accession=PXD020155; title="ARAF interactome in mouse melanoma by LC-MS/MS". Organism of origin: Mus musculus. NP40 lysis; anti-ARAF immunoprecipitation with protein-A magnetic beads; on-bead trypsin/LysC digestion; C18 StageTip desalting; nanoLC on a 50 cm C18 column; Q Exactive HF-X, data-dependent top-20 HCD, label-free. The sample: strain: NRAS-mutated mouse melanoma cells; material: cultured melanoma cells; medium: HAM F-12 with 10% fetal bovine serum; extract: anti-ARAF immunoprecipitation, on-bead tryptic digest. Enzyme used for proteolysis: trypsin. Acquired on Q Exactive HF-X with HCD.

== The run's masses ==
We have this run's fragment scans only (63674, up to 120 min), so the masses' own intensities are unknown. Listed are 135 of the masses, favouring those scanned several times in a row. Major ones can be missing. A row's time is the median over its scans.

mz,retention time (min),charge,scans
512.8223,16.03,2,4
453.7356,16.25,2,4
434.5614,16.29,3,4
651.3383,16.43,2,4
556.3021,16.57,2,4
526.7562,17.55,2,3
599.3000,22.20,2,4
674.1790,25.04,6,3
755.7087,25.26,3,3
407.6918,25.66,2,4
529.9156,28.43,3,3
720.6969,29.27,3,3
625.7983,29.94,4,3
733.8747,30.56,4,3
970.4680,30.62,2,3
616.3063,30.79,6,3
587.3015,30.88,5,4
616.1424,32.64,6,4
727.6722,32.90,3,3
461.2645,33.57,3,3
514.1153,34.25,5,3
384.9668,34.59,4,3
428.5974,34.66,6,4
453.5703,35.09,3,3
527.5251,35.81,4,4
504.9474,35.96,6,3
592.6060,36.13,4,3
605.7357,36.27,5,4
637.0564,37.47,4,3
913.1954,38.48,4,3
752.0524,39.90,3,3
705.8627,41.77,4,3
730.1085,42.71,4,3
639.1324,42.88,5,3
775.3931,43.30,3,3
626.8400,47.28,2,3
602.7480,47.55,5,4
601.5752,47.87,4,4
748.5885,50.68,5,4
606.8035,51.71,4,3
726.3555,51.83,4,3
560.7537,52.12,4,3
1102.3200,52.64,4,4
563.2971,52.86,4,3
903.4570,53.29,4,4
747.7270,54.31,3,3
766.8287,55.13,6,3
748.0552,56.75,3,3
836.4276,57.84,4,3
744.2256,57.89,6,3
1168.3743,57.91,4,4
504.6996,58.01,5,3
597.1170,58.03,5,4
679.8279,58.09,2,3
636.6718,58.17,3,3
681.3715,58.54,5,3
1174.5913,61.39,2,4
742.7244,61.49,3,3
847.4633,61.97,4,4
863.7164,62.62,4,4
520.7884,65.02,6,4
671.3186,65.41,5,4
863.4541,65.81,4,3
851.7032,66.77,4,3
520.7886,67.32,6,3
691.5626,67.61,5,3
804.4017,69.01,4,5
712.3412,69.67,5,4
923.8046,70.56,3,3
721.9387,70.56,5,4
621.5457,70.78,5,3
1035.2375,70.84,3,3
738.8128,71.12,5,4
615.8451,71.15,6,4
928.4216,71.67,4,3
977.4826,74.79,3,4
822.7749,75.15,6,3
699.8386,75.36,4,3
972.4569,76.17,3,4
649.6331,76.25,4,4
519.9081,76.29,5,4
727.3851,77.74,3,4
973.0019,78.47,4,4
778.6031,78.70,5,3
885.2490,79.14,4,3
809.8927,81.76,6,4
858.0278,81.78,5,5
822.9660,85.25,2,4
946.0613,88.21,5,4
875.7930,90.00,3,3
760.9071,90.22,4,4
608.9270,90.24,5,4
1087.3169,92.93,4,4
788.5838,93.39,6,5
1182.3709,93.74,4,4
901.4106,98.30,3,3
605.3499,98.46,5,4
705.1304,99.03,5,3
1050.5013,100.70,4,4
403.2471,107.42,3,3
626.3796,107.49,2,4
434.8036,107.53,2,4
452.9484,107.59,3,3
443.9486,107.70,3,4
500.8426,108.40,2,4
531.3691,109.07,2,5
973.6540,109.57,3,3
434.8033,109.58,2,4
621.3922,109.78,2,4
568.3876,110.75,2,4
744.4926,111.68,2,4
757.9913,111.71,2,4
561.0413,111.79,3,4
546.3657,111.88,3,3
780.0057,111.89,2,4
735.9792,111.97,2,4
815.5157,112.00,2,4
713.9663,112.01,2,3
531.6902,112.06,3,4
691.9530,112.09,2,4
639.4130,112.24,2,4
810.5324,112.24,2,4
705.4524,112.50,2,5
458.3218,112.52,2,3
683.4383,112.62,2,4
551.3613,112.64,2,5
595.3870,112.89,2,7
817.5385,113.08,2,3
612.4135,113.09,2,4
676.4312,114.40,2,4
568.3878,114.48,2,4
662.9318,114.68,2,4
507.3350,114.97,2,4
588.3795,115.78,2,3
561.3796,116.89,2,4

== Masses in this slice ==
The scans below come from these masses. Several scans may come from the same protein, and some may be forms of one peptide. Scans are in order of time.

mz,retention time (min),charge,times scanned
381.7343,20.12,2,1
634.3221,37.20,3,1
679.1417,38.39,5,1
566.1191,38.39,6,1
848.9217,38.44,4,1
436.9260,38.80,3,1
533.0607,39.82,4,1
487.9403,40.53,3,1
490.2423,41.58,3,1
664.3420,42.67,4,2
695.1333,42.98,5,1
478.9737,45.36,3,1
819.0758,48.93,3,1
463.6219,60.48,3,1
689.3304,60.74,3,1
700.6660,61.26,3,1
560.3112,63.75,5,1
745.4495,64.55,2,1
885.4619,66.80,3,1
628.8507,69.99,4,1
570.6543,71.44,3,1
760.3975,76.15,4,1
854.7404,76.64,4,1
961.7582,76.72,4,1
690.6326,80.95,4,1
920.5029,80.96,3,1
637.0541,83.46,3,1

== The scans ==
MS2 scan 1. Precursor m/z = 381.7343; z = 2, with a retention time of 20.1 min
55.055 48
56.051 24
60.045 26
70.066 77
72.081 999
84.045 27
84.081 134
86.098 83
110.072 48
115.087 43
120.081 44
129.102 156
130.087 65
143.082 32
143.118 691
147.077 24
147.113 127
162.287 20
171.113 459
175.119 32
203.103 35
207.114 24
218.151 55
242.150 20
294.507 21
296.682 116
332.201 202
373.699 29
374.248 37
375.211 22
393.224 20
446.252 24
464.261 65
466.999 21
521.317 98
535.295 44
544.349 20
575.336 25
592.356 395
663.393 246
Peak identities: 72.081 immonium V; 143.118 a2; 171.113 b2; 592.356 y5; 663.393 y6; 332.201 y6 2+; 129.102 y1-H2O; 84.081 immonium K-NH3; 147.113 y1; 296.682 y5 2+; 521.317 y4; 130.087 y1-NH3; 218.151 y2; 120.081 immonium F; 115.087 internal-AA-CO; 374.248 y3; 143.082 internal-AA; 575.336 y5-NH3; 446.252 internal-AAFR; 375.211 internal-AFR; 242.150 b3
Peptide candidates:
- VAAFRAK (confidence 0.99)

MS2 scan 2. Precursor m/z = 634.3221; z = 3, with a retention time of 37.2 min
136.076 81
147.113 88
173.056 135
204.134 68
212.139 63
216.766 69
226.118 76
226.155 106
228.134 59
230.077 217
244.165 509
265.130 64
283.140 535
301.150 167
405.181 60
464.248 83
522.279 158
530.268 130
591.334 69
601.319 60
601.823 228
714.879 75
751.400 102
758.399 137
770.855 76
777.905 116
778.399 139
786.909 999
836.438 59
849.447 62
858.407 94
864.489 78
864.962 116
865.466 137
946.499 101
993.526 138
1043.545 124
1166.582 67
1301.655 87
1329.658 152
Peak identities: 786.909 y15 2+; 244.165 y2; 230.077 b3; 301.150 internal-GVGS; 522.279 y10 2+; 778.399 y15-NH3 2+; 865.466 y17 2+ M+1; 758.399 y14 2+; 173.056 b2; 1043.545 y10; 864.962 y17 2+; 777.905 y15-H2O 2+; 226.155 y2-H2O; 946.499 y9; 858.407 b9; 147.113 y1; 464.248 y4; 136.076 immonium Y; 226.118 internal-QP; 714.879 y13 2+; 849.447 y8; 228.134 internal-GLG; 836.438 y16 2+
Peptide candidates:
- GDGVGSTRQPPSQGLGYPK (confidence 0.99)

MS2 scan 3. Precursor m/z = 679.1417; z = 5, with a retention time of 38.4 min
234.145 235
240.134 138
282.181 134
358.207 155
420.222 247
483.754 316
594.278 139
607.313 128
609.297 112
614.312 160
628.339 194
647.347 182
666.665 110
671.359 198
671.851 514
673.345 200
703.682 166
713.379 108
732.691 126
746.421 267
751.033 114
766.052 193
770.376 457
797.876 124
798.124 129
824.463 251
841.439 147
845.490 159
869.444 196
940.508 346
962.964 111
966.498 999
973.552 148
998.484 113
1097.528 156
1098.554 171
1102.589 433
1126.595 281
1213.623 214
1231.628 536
Peak identities: 966.498 y9; 770.376 y7; 483.754 y9 2+; 671.359 b14 2+; 869.444 y8; 1097.528 y10; 358.207 y3; 282.181 b3-H2O; 609.297 internal-PVSTSH
Peptide candidates:
- VSLASPNRGPPGAHGTAHQVTMQMPVSTSHPNK (confidence 0.60)
- anything else (confidence 0.40)

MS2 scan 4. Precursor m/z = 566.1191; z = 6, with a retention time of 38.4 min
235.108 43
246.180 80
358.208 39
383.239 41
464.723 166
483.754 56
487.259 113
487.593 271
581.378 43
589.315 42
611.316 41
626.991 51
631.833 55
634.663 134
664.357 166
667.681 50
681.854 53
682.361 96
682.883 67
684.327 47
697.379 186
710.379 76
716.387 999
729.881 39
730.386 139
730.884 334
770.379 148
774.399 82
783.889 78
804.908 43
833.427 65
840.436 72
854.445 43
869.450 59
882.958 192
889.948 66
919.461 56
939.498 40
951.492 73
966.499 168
Peak identities: 966.499 y9; 770.379 y7; 869.450 y8; 483.754 y9 2+; 684.327 y19 3+; 854.445 b18 2+; 358.208 y3
Peptide candidates:
- VSLASPNRGPPGAHGTAHQVTMQMPVSTSHPNK (confidence 0.60)
- anything else (confidence 0.40)

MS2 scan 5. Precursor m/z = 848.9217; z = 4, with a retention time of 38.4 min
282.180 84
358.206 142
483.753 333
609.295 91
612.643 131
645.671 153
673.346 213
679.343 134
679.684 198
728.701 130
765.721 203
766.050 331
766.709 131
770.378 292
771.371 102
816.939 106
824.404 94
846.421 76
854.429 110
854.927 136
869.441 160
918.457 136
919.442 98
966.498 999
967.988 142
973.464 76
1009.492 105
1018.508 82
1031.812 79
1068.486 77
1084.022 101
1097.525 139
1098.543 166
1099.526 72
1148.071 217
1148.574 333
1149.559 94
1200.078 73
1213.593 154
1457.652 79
Peak identities: 966.498 y9; 1148.574 b23 2+ M+1; 483.753 y9 2+; 766.050 b23 3+ M+1; 770.378 y7; 1148.071 b23 2+; 765.721 b23 3+; 869.441 y8; 1213.593 b24 2+; 645.671 b20 3+; 967.988 b20 2+; 358.206 y3; 1097.525 y10; 854.927 b18 2+ M+1; 918.457 b19 2+; 679.343 b21 3+; 612.643 b19 3+; 854.429 b18 2+; 1084.022 b22 2+; 1149.559 y22-H2O 2+; 609.295 internal-PVSTSH; 282.180 b3-H2O; 1018.508 b21 2+; 1457.652 y13
Peptide candidates:
- VSLASPNRGPPGAHGTAHQVTMQMPVSTSHPNK at M+1 (confidence 0.85)
- VSLASPNRGPPGAHGTAHQVTMQ[+0.9840]MPVSTSHPNK (confidence 0.05)
The 1 Da shift has two readings: isotope or deamidation.

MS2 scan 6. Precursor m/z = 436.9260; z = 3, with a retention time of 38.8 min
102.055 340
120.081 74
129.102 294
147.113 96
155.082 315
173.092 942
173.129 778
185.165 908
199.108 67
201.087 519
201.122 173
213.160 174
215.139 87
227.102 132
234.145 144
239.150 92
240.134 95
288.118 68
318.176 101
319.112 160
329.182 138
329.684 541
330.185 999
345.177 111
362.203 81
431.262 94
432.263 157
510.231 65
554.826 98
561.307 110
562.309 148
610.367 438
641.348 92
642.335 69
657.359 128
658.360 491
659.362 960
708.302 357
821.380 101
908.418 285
Peak identities: 173.129 a2; 610.367 y6; 102.055 immonium E; 201.122 b2; 554.826 y10 2+
Peptide candidates:
- SLEIQKPAVAPR (confidence 0.60)
- anything else (confidence 0.40)

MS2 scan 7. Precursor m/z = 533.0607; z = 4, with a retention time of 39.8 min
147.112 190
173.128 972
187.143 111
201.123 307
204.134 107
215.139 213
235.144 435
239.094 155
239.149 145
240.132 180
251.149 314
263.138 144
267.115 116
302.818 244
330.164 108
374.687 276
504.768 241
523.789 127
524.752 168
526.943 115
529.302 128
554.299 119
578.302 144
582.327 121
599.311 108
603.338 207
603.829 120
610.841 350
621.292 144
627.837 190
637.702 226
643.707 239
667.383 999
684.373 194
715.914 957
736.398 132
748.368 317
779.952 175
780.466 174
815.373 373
Peak identities: 667.383 y13 2+; 173.128 a2; 715.914 y14 2+; 201.123 b2; 643.707 y18 3+; 147.112 y1; 779.952 y15 2+; 582.327 y11 2+; 330.164 b3; 204.134 y2
Peptide candidates:
- SLEIQKPAVAPRHGLQSLGK (confidence 0.90)

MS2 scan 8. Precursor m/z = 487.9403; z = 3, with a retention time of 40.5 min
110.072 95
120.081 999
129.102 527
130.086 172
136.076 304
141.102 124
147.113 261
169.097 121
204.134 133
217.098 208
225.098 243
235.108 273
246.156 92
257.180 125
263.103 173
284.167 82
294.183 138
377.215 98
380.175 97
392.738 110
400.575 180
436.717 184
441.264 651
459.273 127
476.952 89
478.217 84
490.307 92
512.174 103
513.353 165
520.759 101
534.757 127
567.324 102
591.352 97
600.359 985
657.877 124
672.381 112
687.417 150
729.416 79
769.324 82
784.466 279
Peak identities: 120.081 immonium F; 600.359 y11 2+; 129.102 y1-H2O; 235.108 a2; 147.113 y1; 400.575 y11 3+; 263.103 b2; 130.086 y1-NH3; 204.134 y2; 657.877 y12 2+; 567.324 internal-PVRVD; 591.352 y11-H2O 2+
Peptide candidates:
- FDPVRVDITSKGK (confidence 0.90)
Apparently also in the isolation window: SHDGDKFIPAPPSSPLRK (4+), giving 225.098 b2; 512.174 b5; 513.353 y4; 687.417 y6; 784.466 y7

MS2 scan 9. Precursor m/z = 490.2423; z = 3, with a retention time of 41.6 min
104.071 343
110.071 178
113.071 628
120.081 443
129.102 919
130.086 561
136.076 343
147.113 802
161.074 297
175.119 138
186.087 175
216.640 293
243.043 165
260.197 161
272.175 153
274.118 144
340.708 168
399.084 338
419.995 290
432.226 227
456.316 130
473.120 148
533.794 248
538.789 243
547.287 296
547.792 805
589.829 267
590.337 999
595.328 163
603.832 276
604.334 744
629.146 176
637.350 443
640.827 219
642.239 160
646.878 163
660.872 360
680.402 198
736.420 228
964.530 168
Peak identities: 129.102 y1-H2O; 147.113 y1; 130.086 y1-NH3; 637.350 y6; 161.074 a2; 736.420 y7; 640.827 y13 2+; 186.087 internal-GGA; 964.530 y9
Peptide candidates:
- GMGGAMDLVSSSKTK (confidence 0.90)

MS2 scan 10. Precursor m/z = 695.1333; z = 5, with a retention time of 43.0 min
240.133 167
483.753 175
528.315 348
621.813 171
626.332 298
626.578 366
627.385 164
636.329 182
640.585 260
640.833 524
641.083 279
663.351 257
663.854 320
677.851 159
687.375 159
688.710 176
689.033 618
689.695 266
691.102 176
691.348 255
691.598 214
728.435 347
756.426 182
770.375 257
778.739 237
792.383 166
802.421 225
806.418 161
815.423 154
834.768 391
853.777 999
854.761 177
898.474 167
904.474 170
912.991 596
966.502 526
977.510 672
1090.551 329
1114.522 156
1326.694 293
Peak identities: 966.502 y9; 770.375 y7; 483.753 y9 2+; 792.383 b23 3+
Peptide candidates:
- VSLAS[+79.9663]PNRGPPGAHGTAHQVTMQMPVSTSHPNK (confidence 0.25)
- VS[+79.9663]LASPNRGPPGAHGTAHQVTMQMPVSTSHPNK (confidence 0.05)
- anything else (confidence 0.70)
Too few site-determining ions to place the modification firmly.

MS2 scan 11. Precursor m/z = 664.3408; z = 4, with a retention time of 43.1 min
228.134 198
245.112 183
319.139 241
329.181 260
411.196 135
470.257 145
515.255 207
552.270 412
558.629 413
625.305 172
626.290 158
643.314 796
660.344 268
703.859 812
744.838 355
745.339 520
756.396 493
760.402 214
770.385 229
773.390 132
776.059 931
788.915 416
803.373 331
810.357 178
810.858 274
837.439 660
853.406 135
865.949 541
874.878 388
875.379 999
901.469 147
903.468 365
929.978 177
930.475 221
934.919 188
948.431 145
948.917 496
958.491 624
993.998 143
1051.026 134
Peak identities: 776.059 y25 3+; 703.859 y13 2+; 837.439 y16 2+; 958.491 y20 2+; 865.949 y17 2+; 788.915 y15 2+; 558.629 y16 3+; 660.344 y12 2+; 329.181 b4; 930.475 y19 2+ M+1; 760.402 y14 2+; 228.134 b3; 929.978 y19 2+; 901.469 y18 2+; 993.998 y21 2+; 853.406 b11; 411.196 internal-PGANA; 1051.026 y22 2+
Peptide candidates:
- AVGTPGANAGGAGPGISAMSRGDLSQRAK (confidence 0.90)

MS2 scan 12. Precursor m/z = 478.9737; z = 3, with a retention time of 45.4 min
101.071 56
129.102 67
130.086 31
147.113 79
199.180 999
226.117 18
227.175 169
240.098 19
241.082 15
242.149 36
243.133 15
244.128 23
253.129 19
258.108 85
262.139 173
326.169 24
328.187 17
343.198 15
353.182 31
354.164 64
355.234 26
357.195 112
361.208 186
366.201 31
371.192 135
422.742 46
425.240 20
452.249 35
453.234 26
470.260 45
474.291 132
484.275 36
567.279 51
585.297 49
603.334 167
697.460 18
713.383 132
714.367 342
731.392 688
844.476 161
Peak identities: 147.113 y1; 129.102 y1-H2O; 101.071 immonium Q; 130.086 y1-NH3; 244.128 b2; 697.460 y6; 226.117 b2-H2O
Peptide candidates:
- KDPAVKVPLVLQK (confidence 0.90)
Apparently also in the isolation window: LIQEIVDK (2+), giving 227.175 b2; 262.139 y2; 355.234 b3; 361.208 y3; 474.291 y4; 484.275 b4; 603.334 y5; 731.392 y6; 844.476 y7

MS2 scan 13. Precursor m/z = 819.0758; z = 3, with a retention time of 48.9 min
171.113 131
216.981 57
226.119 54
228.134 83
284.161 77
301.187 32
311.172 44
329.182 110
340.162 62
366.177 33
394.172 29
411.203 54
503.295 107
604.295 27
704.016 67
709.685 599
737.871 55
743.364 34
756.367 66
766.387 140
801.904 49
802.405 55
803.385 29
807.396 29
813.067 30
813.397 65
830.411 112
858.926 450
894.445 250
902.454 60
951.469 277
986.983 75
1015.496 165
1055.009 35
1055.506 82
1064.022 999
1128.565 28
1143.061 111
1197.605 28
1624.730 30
Compared with scan 11, the neutral mass is about 199.13 Da lighter. The peaks in common include scan 11's b3 and b4. Moved by the same mass, divided by the ion's charge: that scan's y13 2+ to 604.295 (y11 2+ here), y16 2+ to 737.871 (y14 2+ here), y17 2+ to 766.387 (y15 2+ here), y18 2+ to 801.904 (y16 2+ here), y19 2+ to 830.411 (y17 2+ here).
Peak identities: 1064.022 y23 2+; 858.926 y18 2+; 951.469 y20 2+; 894.445 y19 2+; 1015.496 y22 2+; 766.387 y15 2+; 171.113 b2; 830.411 y17 2+; 1143.061 y25 2+; 329.182 b4; 503.295 y4; 228.134 b3; 1055.506 y23-NH3 2+; 986.983 y21 2+; 813.397 parent-NH3 3+; 340.162 internal-PGAN; 802.405 y16 2+ M+1; 737.871 y14 2+; 226.119 internal-PGA; 801.904 y16 2+; 311.172 b4-H2O; 1055.009 y23-H2O 2+; 743.364 y24 3+; 301.187 a4; 813.067 parent-H2O 3+; 604.295 y11 2+
Peptide candidates:
- AVGTPGANAGGAGPGISAMSRGDLSQR (confidence 0.99)

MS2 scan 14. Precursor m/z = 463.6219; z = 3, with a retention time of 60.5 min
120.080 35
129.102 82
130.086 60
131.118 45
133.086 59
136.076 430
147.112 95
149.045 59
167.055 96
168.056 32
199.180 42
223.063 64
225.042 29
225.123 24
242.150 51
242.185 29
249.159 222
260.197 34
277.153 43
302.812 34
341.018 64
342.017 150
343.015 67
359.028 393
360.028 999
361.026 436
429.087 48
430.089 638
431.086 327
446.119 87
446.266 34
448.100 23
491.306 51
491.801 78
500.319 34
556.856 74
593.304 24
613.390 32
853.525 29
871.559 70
Peak identities: 136.076 immonium Y; 249.159 a2; 147.112 y1; 129.102 y1-H2O; 491.801 y8-NH3 2+; 556.856 y9 2+; 871.559 y7; 130.086 y1-NH3; 491.306 y8-H2O 2+; 277.153 b2; 500.319 y8 2+; 260.197 y2; 613.390 y10 2+; 242.185 y2-H2O
Peptide candidates:
- YLLQEQLKIIK (confidence 0.99)

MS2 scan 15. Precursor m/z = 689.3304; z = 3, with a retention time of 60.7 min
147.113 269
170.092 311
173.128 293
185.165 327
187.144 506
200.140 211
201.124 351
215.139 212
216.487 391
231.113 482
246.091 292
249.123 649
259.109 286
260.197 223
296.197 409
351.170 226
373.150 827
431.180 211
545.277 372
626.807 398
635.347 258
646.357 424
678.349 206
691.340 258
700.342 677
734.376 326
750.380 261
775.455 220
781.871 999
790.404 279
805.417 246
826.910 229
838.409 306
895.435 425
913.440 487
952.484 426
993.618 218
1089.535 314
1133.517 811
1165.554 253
Peak identities: 781.871 y12 2+; 373.150 b3-H2O; 700.342 y11 2+; 249.123 a2; 952.484 y8; 895.435 y14 2+; 626.807 y10 2+; 545.277 y9 2+; 1089.535 y9; 838.409 y13 2+; 259.109 b2-H2O; 147.113 y1; 691.340 y11-H2O 2+; 805.417 y7
Peptide candidates:
- EFNLYFYHFSRAEQSK (confidence 0.99)

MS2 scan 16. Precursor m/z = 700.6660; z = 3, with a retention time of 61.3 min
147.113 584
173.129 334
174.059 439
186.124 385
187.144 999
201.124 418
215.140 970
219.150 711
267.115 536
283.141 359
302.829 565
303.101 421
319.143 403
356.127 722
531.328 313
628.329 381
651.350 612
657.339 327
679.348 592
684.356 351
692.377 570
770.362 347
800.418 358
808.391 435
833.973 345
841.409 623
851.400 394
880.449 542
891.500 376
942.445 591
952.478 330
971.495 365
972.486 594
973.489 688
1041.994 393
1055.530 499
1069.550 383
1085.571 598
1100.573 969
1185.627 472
Peak identities: 841.409 y7; 942.445 y8; 1055.530 y9; 174.059 b1; 303.101 b2; 684.356 y13 2+; 770.362 y6
Peptide candidates:
- [+42.0106]-MEVEDSGGVVLTAYHSHAR (confidence 0.90)

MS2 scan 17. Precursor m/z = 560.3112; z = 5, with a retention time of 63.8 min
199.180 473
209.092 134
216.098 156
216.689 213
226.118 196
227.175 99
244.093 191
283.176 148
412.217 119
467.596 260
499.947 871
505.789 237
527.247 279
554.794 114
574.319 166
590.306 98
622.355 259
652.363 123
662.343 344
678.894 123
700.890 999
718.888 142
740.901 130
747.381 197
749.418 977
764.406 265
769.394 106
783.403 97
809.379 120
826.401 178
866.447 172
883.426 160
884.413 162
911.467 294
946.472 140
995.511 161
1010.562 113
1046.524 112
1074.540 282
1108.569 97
Peak identities: 700.890 y13 2+; 749.418 y14 2+; 499.947 y14 3+; 199.180 a2; 467.596 y13 3+; 505.789 y9 2+; 574.319 y10 2+; 740.901 y14-NH3 2+; 652.363 y12 2+; 227.175 b2
Peptide candidates:
- LLQGRPPLDFYPPGVHPSGLVPRER (confidence 0.90)

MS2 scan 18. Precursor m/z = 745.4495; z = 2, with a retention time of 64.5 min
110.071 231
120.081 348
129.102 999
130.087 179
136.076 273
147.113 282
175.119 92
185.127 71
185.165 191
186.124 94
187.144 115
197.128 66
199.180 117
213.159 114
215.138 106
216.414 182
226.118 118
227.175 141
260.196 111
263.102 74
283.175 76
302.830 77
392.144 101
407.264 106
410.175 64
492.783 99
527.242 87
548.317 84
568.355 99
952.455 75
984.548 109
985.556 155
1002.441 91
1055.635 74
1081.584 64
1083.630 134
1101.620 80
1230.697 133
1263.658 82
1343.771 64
Peak identities: 129.102 y1-H2O; 120.081 immonium F; 147.113 y1; 136.076 immonium Y; 130.087 y1-NH3; 1083.630 b10; 1230.697 b11; 260.196 y2; 407.264 y3; 492.783 b9 2+; 568.355 b5; 1055.635 a10; 1343.771 b12
Peptide candidates:
- VRLAQPYVGVFLK (confidence 0.90)

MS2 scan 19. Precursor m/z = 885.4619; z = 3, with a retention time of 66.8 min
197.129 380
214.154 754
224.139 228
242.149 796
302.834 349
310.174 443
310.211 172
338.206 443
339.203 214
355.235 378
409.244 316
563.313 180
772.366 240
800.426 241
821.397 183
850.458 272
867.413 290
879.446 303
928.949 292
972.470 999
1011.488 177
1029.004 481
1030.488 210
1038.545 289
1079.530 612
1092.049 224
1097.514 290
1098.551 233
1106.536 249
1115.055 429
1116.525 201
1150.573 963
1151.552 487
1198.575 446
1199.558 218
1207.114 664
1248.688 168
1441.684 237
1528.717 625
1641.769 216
Peak identities: 972.470 y18 2+; 1150.573 y22 2+; 242.149 b2; 214.154 a2; 1207.114 y23 2+; 1528.717 y14; 1079.530 y20 2+; 1029.004 y19 2+; 1198.575 y10; 310.174 y2; 338.206 b3-NH3; 1115.055 y21 2+; 355.235 b3; 409.244 b4-NH3; 879.446 parent-H2O 3+; 928.949 y17 2+; 1097.514 y9; 1106.536 y21-NH3 2+; 1441.684 y13; 224.139 b2-H2O; 821.397 y15 2+
Peptide candidates:
- QLIAATISSQISGSVTSENVSRDYK (confidence 0.99)

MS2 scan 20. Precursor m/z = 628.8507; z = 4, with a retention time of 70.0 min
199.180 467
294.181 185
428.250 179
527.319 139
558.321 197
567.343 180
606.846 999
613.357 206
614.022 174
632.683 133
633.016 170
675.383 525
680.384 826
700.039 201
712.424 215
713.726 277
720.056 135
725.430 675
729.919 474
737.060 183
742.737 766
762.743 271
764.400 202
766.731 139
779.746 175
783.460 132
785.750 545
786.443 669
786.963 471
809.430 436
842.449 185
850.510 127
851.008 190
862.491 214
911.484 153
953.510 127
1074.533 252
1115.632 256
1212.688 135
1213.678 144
Peak identities: 606.846 y12 2+; 725.430 y7; 199.180 a2; 762.743 y21 3+; 1115.632 y11; 862.491 y8; 558.321 y11 2+; 720.056 y20 3+; 1212.688 y12
Peptide candidates:
- LLQGRPPLDFYPPGVHPSGLVPR (confidence 0.90)

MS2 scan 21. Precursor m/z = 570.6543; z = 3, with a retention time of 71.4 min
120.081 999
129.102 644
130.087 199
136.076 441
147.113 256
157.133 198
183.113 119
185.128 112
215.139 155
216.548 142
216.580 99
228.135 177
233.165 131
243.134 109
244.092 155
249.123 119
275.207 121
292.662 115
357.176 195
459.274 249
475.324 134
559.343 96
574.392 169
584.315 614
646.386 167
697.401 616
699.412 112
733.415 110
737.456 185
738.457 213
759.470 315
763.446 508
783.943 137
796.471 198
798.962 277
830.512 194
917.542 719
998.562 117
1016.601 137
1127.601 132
Peak identities: 120.081 immonium F; 129.102 y1-H2O; 136.076 immonium Y; 147.113 y1; 130.087 y1-NH3; 357.176 b3; 737.456 y6; 228.135 b2; 574.392 y5; 475.324 y4; 1127.601 y9; 275.207 y2; 998.562 y8
Peptide candidates:
- LNELLENFYVTVKK (confidence 0.99)

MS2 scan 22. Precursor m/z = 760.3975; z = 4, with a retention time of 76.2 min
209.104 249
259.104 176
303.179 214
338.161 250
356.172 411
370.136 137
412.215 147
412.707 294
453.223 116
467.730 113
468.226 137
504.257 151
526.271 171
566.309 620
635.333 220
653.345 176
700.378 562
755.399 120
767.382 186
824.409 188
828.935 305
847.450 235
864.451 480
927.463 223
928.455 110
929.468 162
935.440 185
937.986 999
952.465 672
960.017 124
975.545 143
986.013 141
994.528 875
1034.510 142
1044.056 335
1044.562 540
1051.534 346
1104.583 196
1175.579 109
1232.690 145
Peak identities: 937.986 y15 2+; 994.528 y16 2+; 952.465 b9; 566.309 b5; 700.378 y6; 1044.562 y17 2+ M+1; 864.451 y14 2+; 356.172 b3; 1051.534 b10; 1044.056 y17 2+; 828.935 y13 2+; 412.707 b8 2+; 338.161 b3-H2O; 209.104 b2; 847.450 y7; 635.333 b6-H2O; 1104.583 y9; 824.409 b8; 767.382 b7; 935.440 b9-NH3; 259.104 internal-SNG; 653.345 b6; 526.271 b10 2+; 929.468 y15-NH3 2+; 504.257 y4; 1232.690 y10; 975.545 y8; 1034.510 b10-NH3; 986.013 y16-NH3 2+; 468.226 b9-NH3 2+; 755.399 y12 2+; 453.223 b4; 467.730 b9-H2O 2+
Peptide candidates:
- HAFPLSNGQVLFAFNYKEKFPVNGWK (confidence 0.99)

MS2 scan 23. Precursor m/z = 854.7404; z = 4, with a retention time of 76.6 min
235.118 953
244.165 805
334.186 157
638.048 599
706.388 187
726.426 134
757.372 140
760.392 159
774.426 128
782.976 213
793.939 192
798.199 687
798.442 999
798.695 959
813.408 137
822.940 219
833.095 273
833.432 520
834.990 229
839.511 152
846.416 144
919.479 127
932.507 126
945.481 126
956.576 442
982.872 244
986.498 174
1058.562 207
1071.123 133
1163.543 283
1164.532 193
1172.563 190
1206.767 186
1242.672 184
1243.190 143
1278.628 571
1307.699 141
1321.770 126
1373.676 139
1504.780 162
Peak identities: 798.442 y30 4+ M+1; 798.695 y30 4+ M+2; 244.165 y2; 798.199 y30 4+; 638.048 y18 3+; 956.576 y18 2+; 982.872 b28 3+; 782.976 y15 2+; 1206.767 y11; 1242.672 y23 2+; 1504.780 b14; 334.186 internal-PHV; 839.511 y16 2+; 726.426 y14 2+
Peptide candidates:
- LIPHVTSAINTELDPHILSASPSVISRPIIPK (confidence 0.90)

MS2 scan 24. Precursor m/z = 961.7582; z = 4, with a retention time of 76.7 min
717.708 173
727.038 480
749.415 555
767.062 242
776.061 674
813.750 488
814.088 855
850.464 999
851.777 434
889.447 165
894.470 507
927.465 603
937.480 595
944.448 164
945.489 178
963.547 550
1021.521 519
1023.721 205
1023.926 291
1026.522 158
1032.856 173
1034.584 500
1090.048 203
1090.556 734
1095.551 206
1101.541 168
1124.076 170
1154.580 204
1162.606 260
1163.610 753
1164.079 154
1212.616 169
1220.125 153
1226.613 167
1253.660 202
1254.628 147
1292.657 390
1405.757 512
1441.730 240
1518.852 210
Peak identities: 850.464 y8; 814.088 b22 3+ M+1; 1163.610 y11; 776.061 b21 3+; 937.480 b25 3+; 749.415 y7; 963.547 y9; 1021.521 b19 2+; 1405.757 y13; 894.470 b24 3+; 1034.584 y10; 813.750 b22 3+; 727.038 b20 3+; 1292.657 y12; 1518.852 y14; 1154.580 b21-H2O 2+; 1090.048 b20 2+; 1220.125 b22 2+
Peptide candidates:
- DGSVAIASKPREVREFNGQHFILEEAITGDFALVK (confidence 0.90)

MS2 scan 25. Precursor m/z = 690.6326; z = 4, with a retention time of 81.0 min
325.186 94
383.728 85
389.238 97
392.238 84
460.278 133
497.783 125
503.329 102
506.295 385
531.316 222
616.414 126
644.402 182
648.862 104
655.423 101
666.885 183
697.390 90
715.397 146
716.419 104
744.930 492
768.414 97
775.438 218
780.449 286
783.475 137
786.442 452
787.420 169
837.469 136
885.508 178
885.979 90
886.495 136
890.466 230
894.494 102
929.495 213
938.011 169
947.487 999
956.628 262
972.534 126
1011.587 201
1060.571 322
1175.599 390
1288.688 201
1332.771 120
Peak identities: 744.930 y14 2+; 786.442 b8; 780.449 y15 2+; 956.628 y9; 929.495 y18-NH3 2+; 666.885 y12 2+; 885.508 b9; 938.011 y18 2+; 715.397 b7; 837.469 y16 2+; 616.414 y5; 972.534 b10; 1332.771 y12; 716.419 y13 2+; 503.329 y4; 894.494 y17 2+; 885.979 y17-NH3 2+; 697.390 b7-H2O
Peptide candidates:
- TGVKDLTAVSNNAGVDNFGLGLLLRSK (confidence 0.90)
Apparently also in the isolation window: KTKTPVQLDLGDMLAALEK (3+), giving 389.238 y3; 460.278 y4; 531.316 y5; 644.402 y6; 775.438 y7; 783.475 b7; 890.466 y8; 947.487 y9; 1011.587 b9; 1060.571 y10; 1175.599 y11; 1288.688 y12

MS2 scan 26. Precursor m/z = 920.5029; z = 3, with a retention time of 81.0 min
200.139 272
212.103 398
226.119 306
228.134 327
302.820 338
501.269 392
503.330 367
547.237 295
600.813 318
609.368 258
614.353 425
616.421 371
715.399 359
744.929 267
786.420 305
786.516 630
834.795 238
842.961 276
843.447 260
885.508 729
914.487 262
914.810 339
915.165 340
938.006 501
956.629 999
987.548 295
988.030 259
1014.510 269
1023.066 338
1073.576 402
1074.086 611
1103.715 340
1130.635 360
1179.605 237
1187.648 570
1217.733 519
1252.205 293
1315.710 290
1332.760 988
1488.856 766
Same neutral mass as scan 25, in a different charge state and at about the same time. Recurring here: scan 25's b7, b9, y4, y5, y9, y12, y14 2+ and y18 2+.
Peak identities: 956.629 y9; 1332.760 y12; 1488.856 y14; 885.508 b9; 786.516 y7; 1074.086 y21 2+ M+1; 1187.648 y23 2+; 1217.733 y11; 938.006 y18 2+; 614.353 b6; 1073.576 y21 2+; 501.269 b5; 616.421 y5; 503.330 y4; 715.399 b7; 1103.715 y10; 1023.066 y20 2+; 228.134 internal-AGV; 600.813 b12 2+; 786.420 b8; 987.548 y19 2+; 744.929 y14 2+; 914.487 parent-H2O 3+; 609.368 y11 2+; 834.795 y24 3+
Peptide candidates:
- TGVKDLTAVSNNAGVDNFGLGLLLRSK (confidence 0.99)

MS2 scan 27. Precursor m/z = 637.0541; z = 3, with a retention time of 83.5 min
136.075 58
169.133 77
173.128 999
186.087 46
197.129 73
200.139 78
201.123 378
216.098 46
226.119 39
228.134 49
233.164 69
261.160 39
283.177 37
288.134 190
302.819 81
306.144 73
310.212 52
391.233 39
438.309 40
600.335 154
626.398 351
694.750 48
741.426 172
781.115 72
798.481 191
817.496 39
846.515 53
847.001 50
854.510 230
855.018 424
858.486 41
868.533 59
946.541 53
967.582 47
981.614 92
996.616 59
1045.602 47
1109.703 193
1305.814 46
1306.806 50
Peak identities: 173.128 a2; 855.018 y16 2+; 201.123 b2; 798.481 y15 2+; 600.335 y6; 169.133 internal-PV-CO; 197.129 internal-PV; 846.515 y16-NH3 2+; 310.212 internal-PVL; 186.087 y2-H2O; 216.098 internal-SQ; 438.309 internal-LKPV
Peptide candidates:
- TVIGSVLLRELKPVLSQG (confidence 0.60)
- anything else (confidence 0.40)

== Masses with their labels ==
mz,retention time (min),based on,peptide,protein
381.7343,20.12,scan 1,VAAFRAK,Mtmr1
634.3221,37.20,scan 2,GDGVGSTRQPPSQGLGYPK,Prrc2a
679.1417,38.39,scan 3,VSLASPNRGPPGAHGTAHQVTMQMPVSTSHPNK (uncertain),"Uncharacterized protein KIAA1958 homolog (Q8C4P0), if the peptide is right"
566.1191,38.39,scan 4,VSLASPNRGPPGAHGTAHQVTMQMPVSTSHPNK (uncertain),"Uncharacterized protein KIAA1958 homolog (Q8C4P0), if the peptide is right"
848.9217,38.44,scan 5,VSLASPNRGPPGAHGTAHQVTMQMPVSTSHPNK at M+1,Uncharacterized protein KIAA1958 homolog (Q8C4P0)
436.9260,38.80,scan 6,SLEIQKPAVAPR (uncertain),"Prrc2a, if the peptide is right"
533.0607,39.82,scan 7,SLEIQKPAVAPRHGLQSLGK,Prrc2a
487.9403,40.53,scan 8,FDPVRVDITSKGK,Emc7
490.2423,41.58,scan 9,GMGGAMDLVSSSKTK,Oxct1
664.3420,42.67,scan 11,AVGTPGANAGGAGPGISAMSRGDLSQRAK,Prrc2a
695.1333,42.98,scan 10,VSLAS[+79.9663]PNRGPPGAHGTAHQVTMQMPVSTSHPNK (only a guess),"Uncharacterized protein KIAA1958 homolog (Q8C4P0), if the peptide is right"
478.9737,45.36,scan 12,KDPAVKVPLVLQK,Arhgap28
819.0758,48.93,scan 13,AVGTPGANAGGAGPGISAMSRGDLSQR,Prrc2a
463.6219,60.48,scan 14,YLLQEQLKIIK,Lonp1
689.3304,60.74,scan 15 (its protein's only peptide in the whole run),EFNLYFYHFSRAEQSK,Ubr2 (rests on one peptide)
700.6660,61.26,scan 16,[+42.0106]-MEVEDSGGVVLTAYHSHAR,Arhgap28
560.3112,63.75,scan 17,LLQGRPPLDFYPPGVHPSGLVPRER,Prrc2a
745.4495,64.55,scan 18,VRLAQPYVGVFLK,Lonp1
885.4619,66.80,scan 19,QLIAATISSQISGSVTSENVSRDYK,Mtmr1
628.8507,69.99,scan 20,LLQGRPPLDFYPPGVHPSGLVPR,Prrc2a
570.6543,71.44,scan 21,LNELLENFYVTVKK,Uncharacterized protein KIAA1958 homolog (Q8C4P0)
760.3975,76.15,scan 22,HAFPLSNGQVLFAFNYKEKFPVNGWK,Mtmr1
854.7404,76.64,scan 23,LIPHVTSAINTELDPHILSASPSVISRPIIPK,Uncharacterized protein KIAA1958 homolog (Q8C4P0)
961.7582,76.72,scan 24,DGSVAIASKPREVREFNGQHFILEEAITGDFALVK,Oxct1
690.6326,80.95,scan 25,TGVKDLTAVSNNAGVDNFGLGLLLRSK,Oxct1
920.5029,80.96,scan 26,TGVKDLTAVSNNAGVDNFGLGLLLRSK,Oxct1
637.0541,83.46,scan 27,TVIGSVLLRELKPVLSQG (uncertain),"Ap3b1, if the peptide is right"

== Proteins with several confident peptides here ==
- Scans 1, 19 and 22: 3 peptides of Phosphatidylinositol-3-phosphate phosphatase MTMR1 (Mtmr1, Q9Z2C4). These scans cover residues 64-88, 207-232 and 283-289 of its 669 residues.
- Scans 2, 7, 11, 13, 17 and 20: 6 peptides of Protein PRRC2A (Prrc2a, Q7TSC1). These scans cover residues 30-49, 619-637, 734-758 and 1346-1374 of its 2158 residues. Scan 6 may belong here too.
- Scans 5, 21 and 23: 3 peptides of Uncharacterized protein KIAA1958 homolog (Q8C4P0). These scans cover residues 252-283, 287-319 and 454-467 of its 716 residues. Scans 3, 4 and 10 may belong here too.
- Scans 9, 24, 25 and 26: 3 peptides of Succinyl-CoA:3-ketoacid coenzyme A transferase 1, mitochondrial (Oxct1, Q9D0K2). These scans cover residues 80-106, 177-211 and 422-436 of its 520 residues.
- Scans 12 and 16: 2 peptides of Rho GTPase-activating protein 28 (Arhgap28, Q8BN58). These scans cover residues 1-19 and 396-408 of its 729 residues.
- Scans 14 and 18: 2 peptides of Lon protease homolog, mitochondrial (Lonp1, Q8CGK3). These scans cover residues 145-157 and 383-393 of its 949 residues.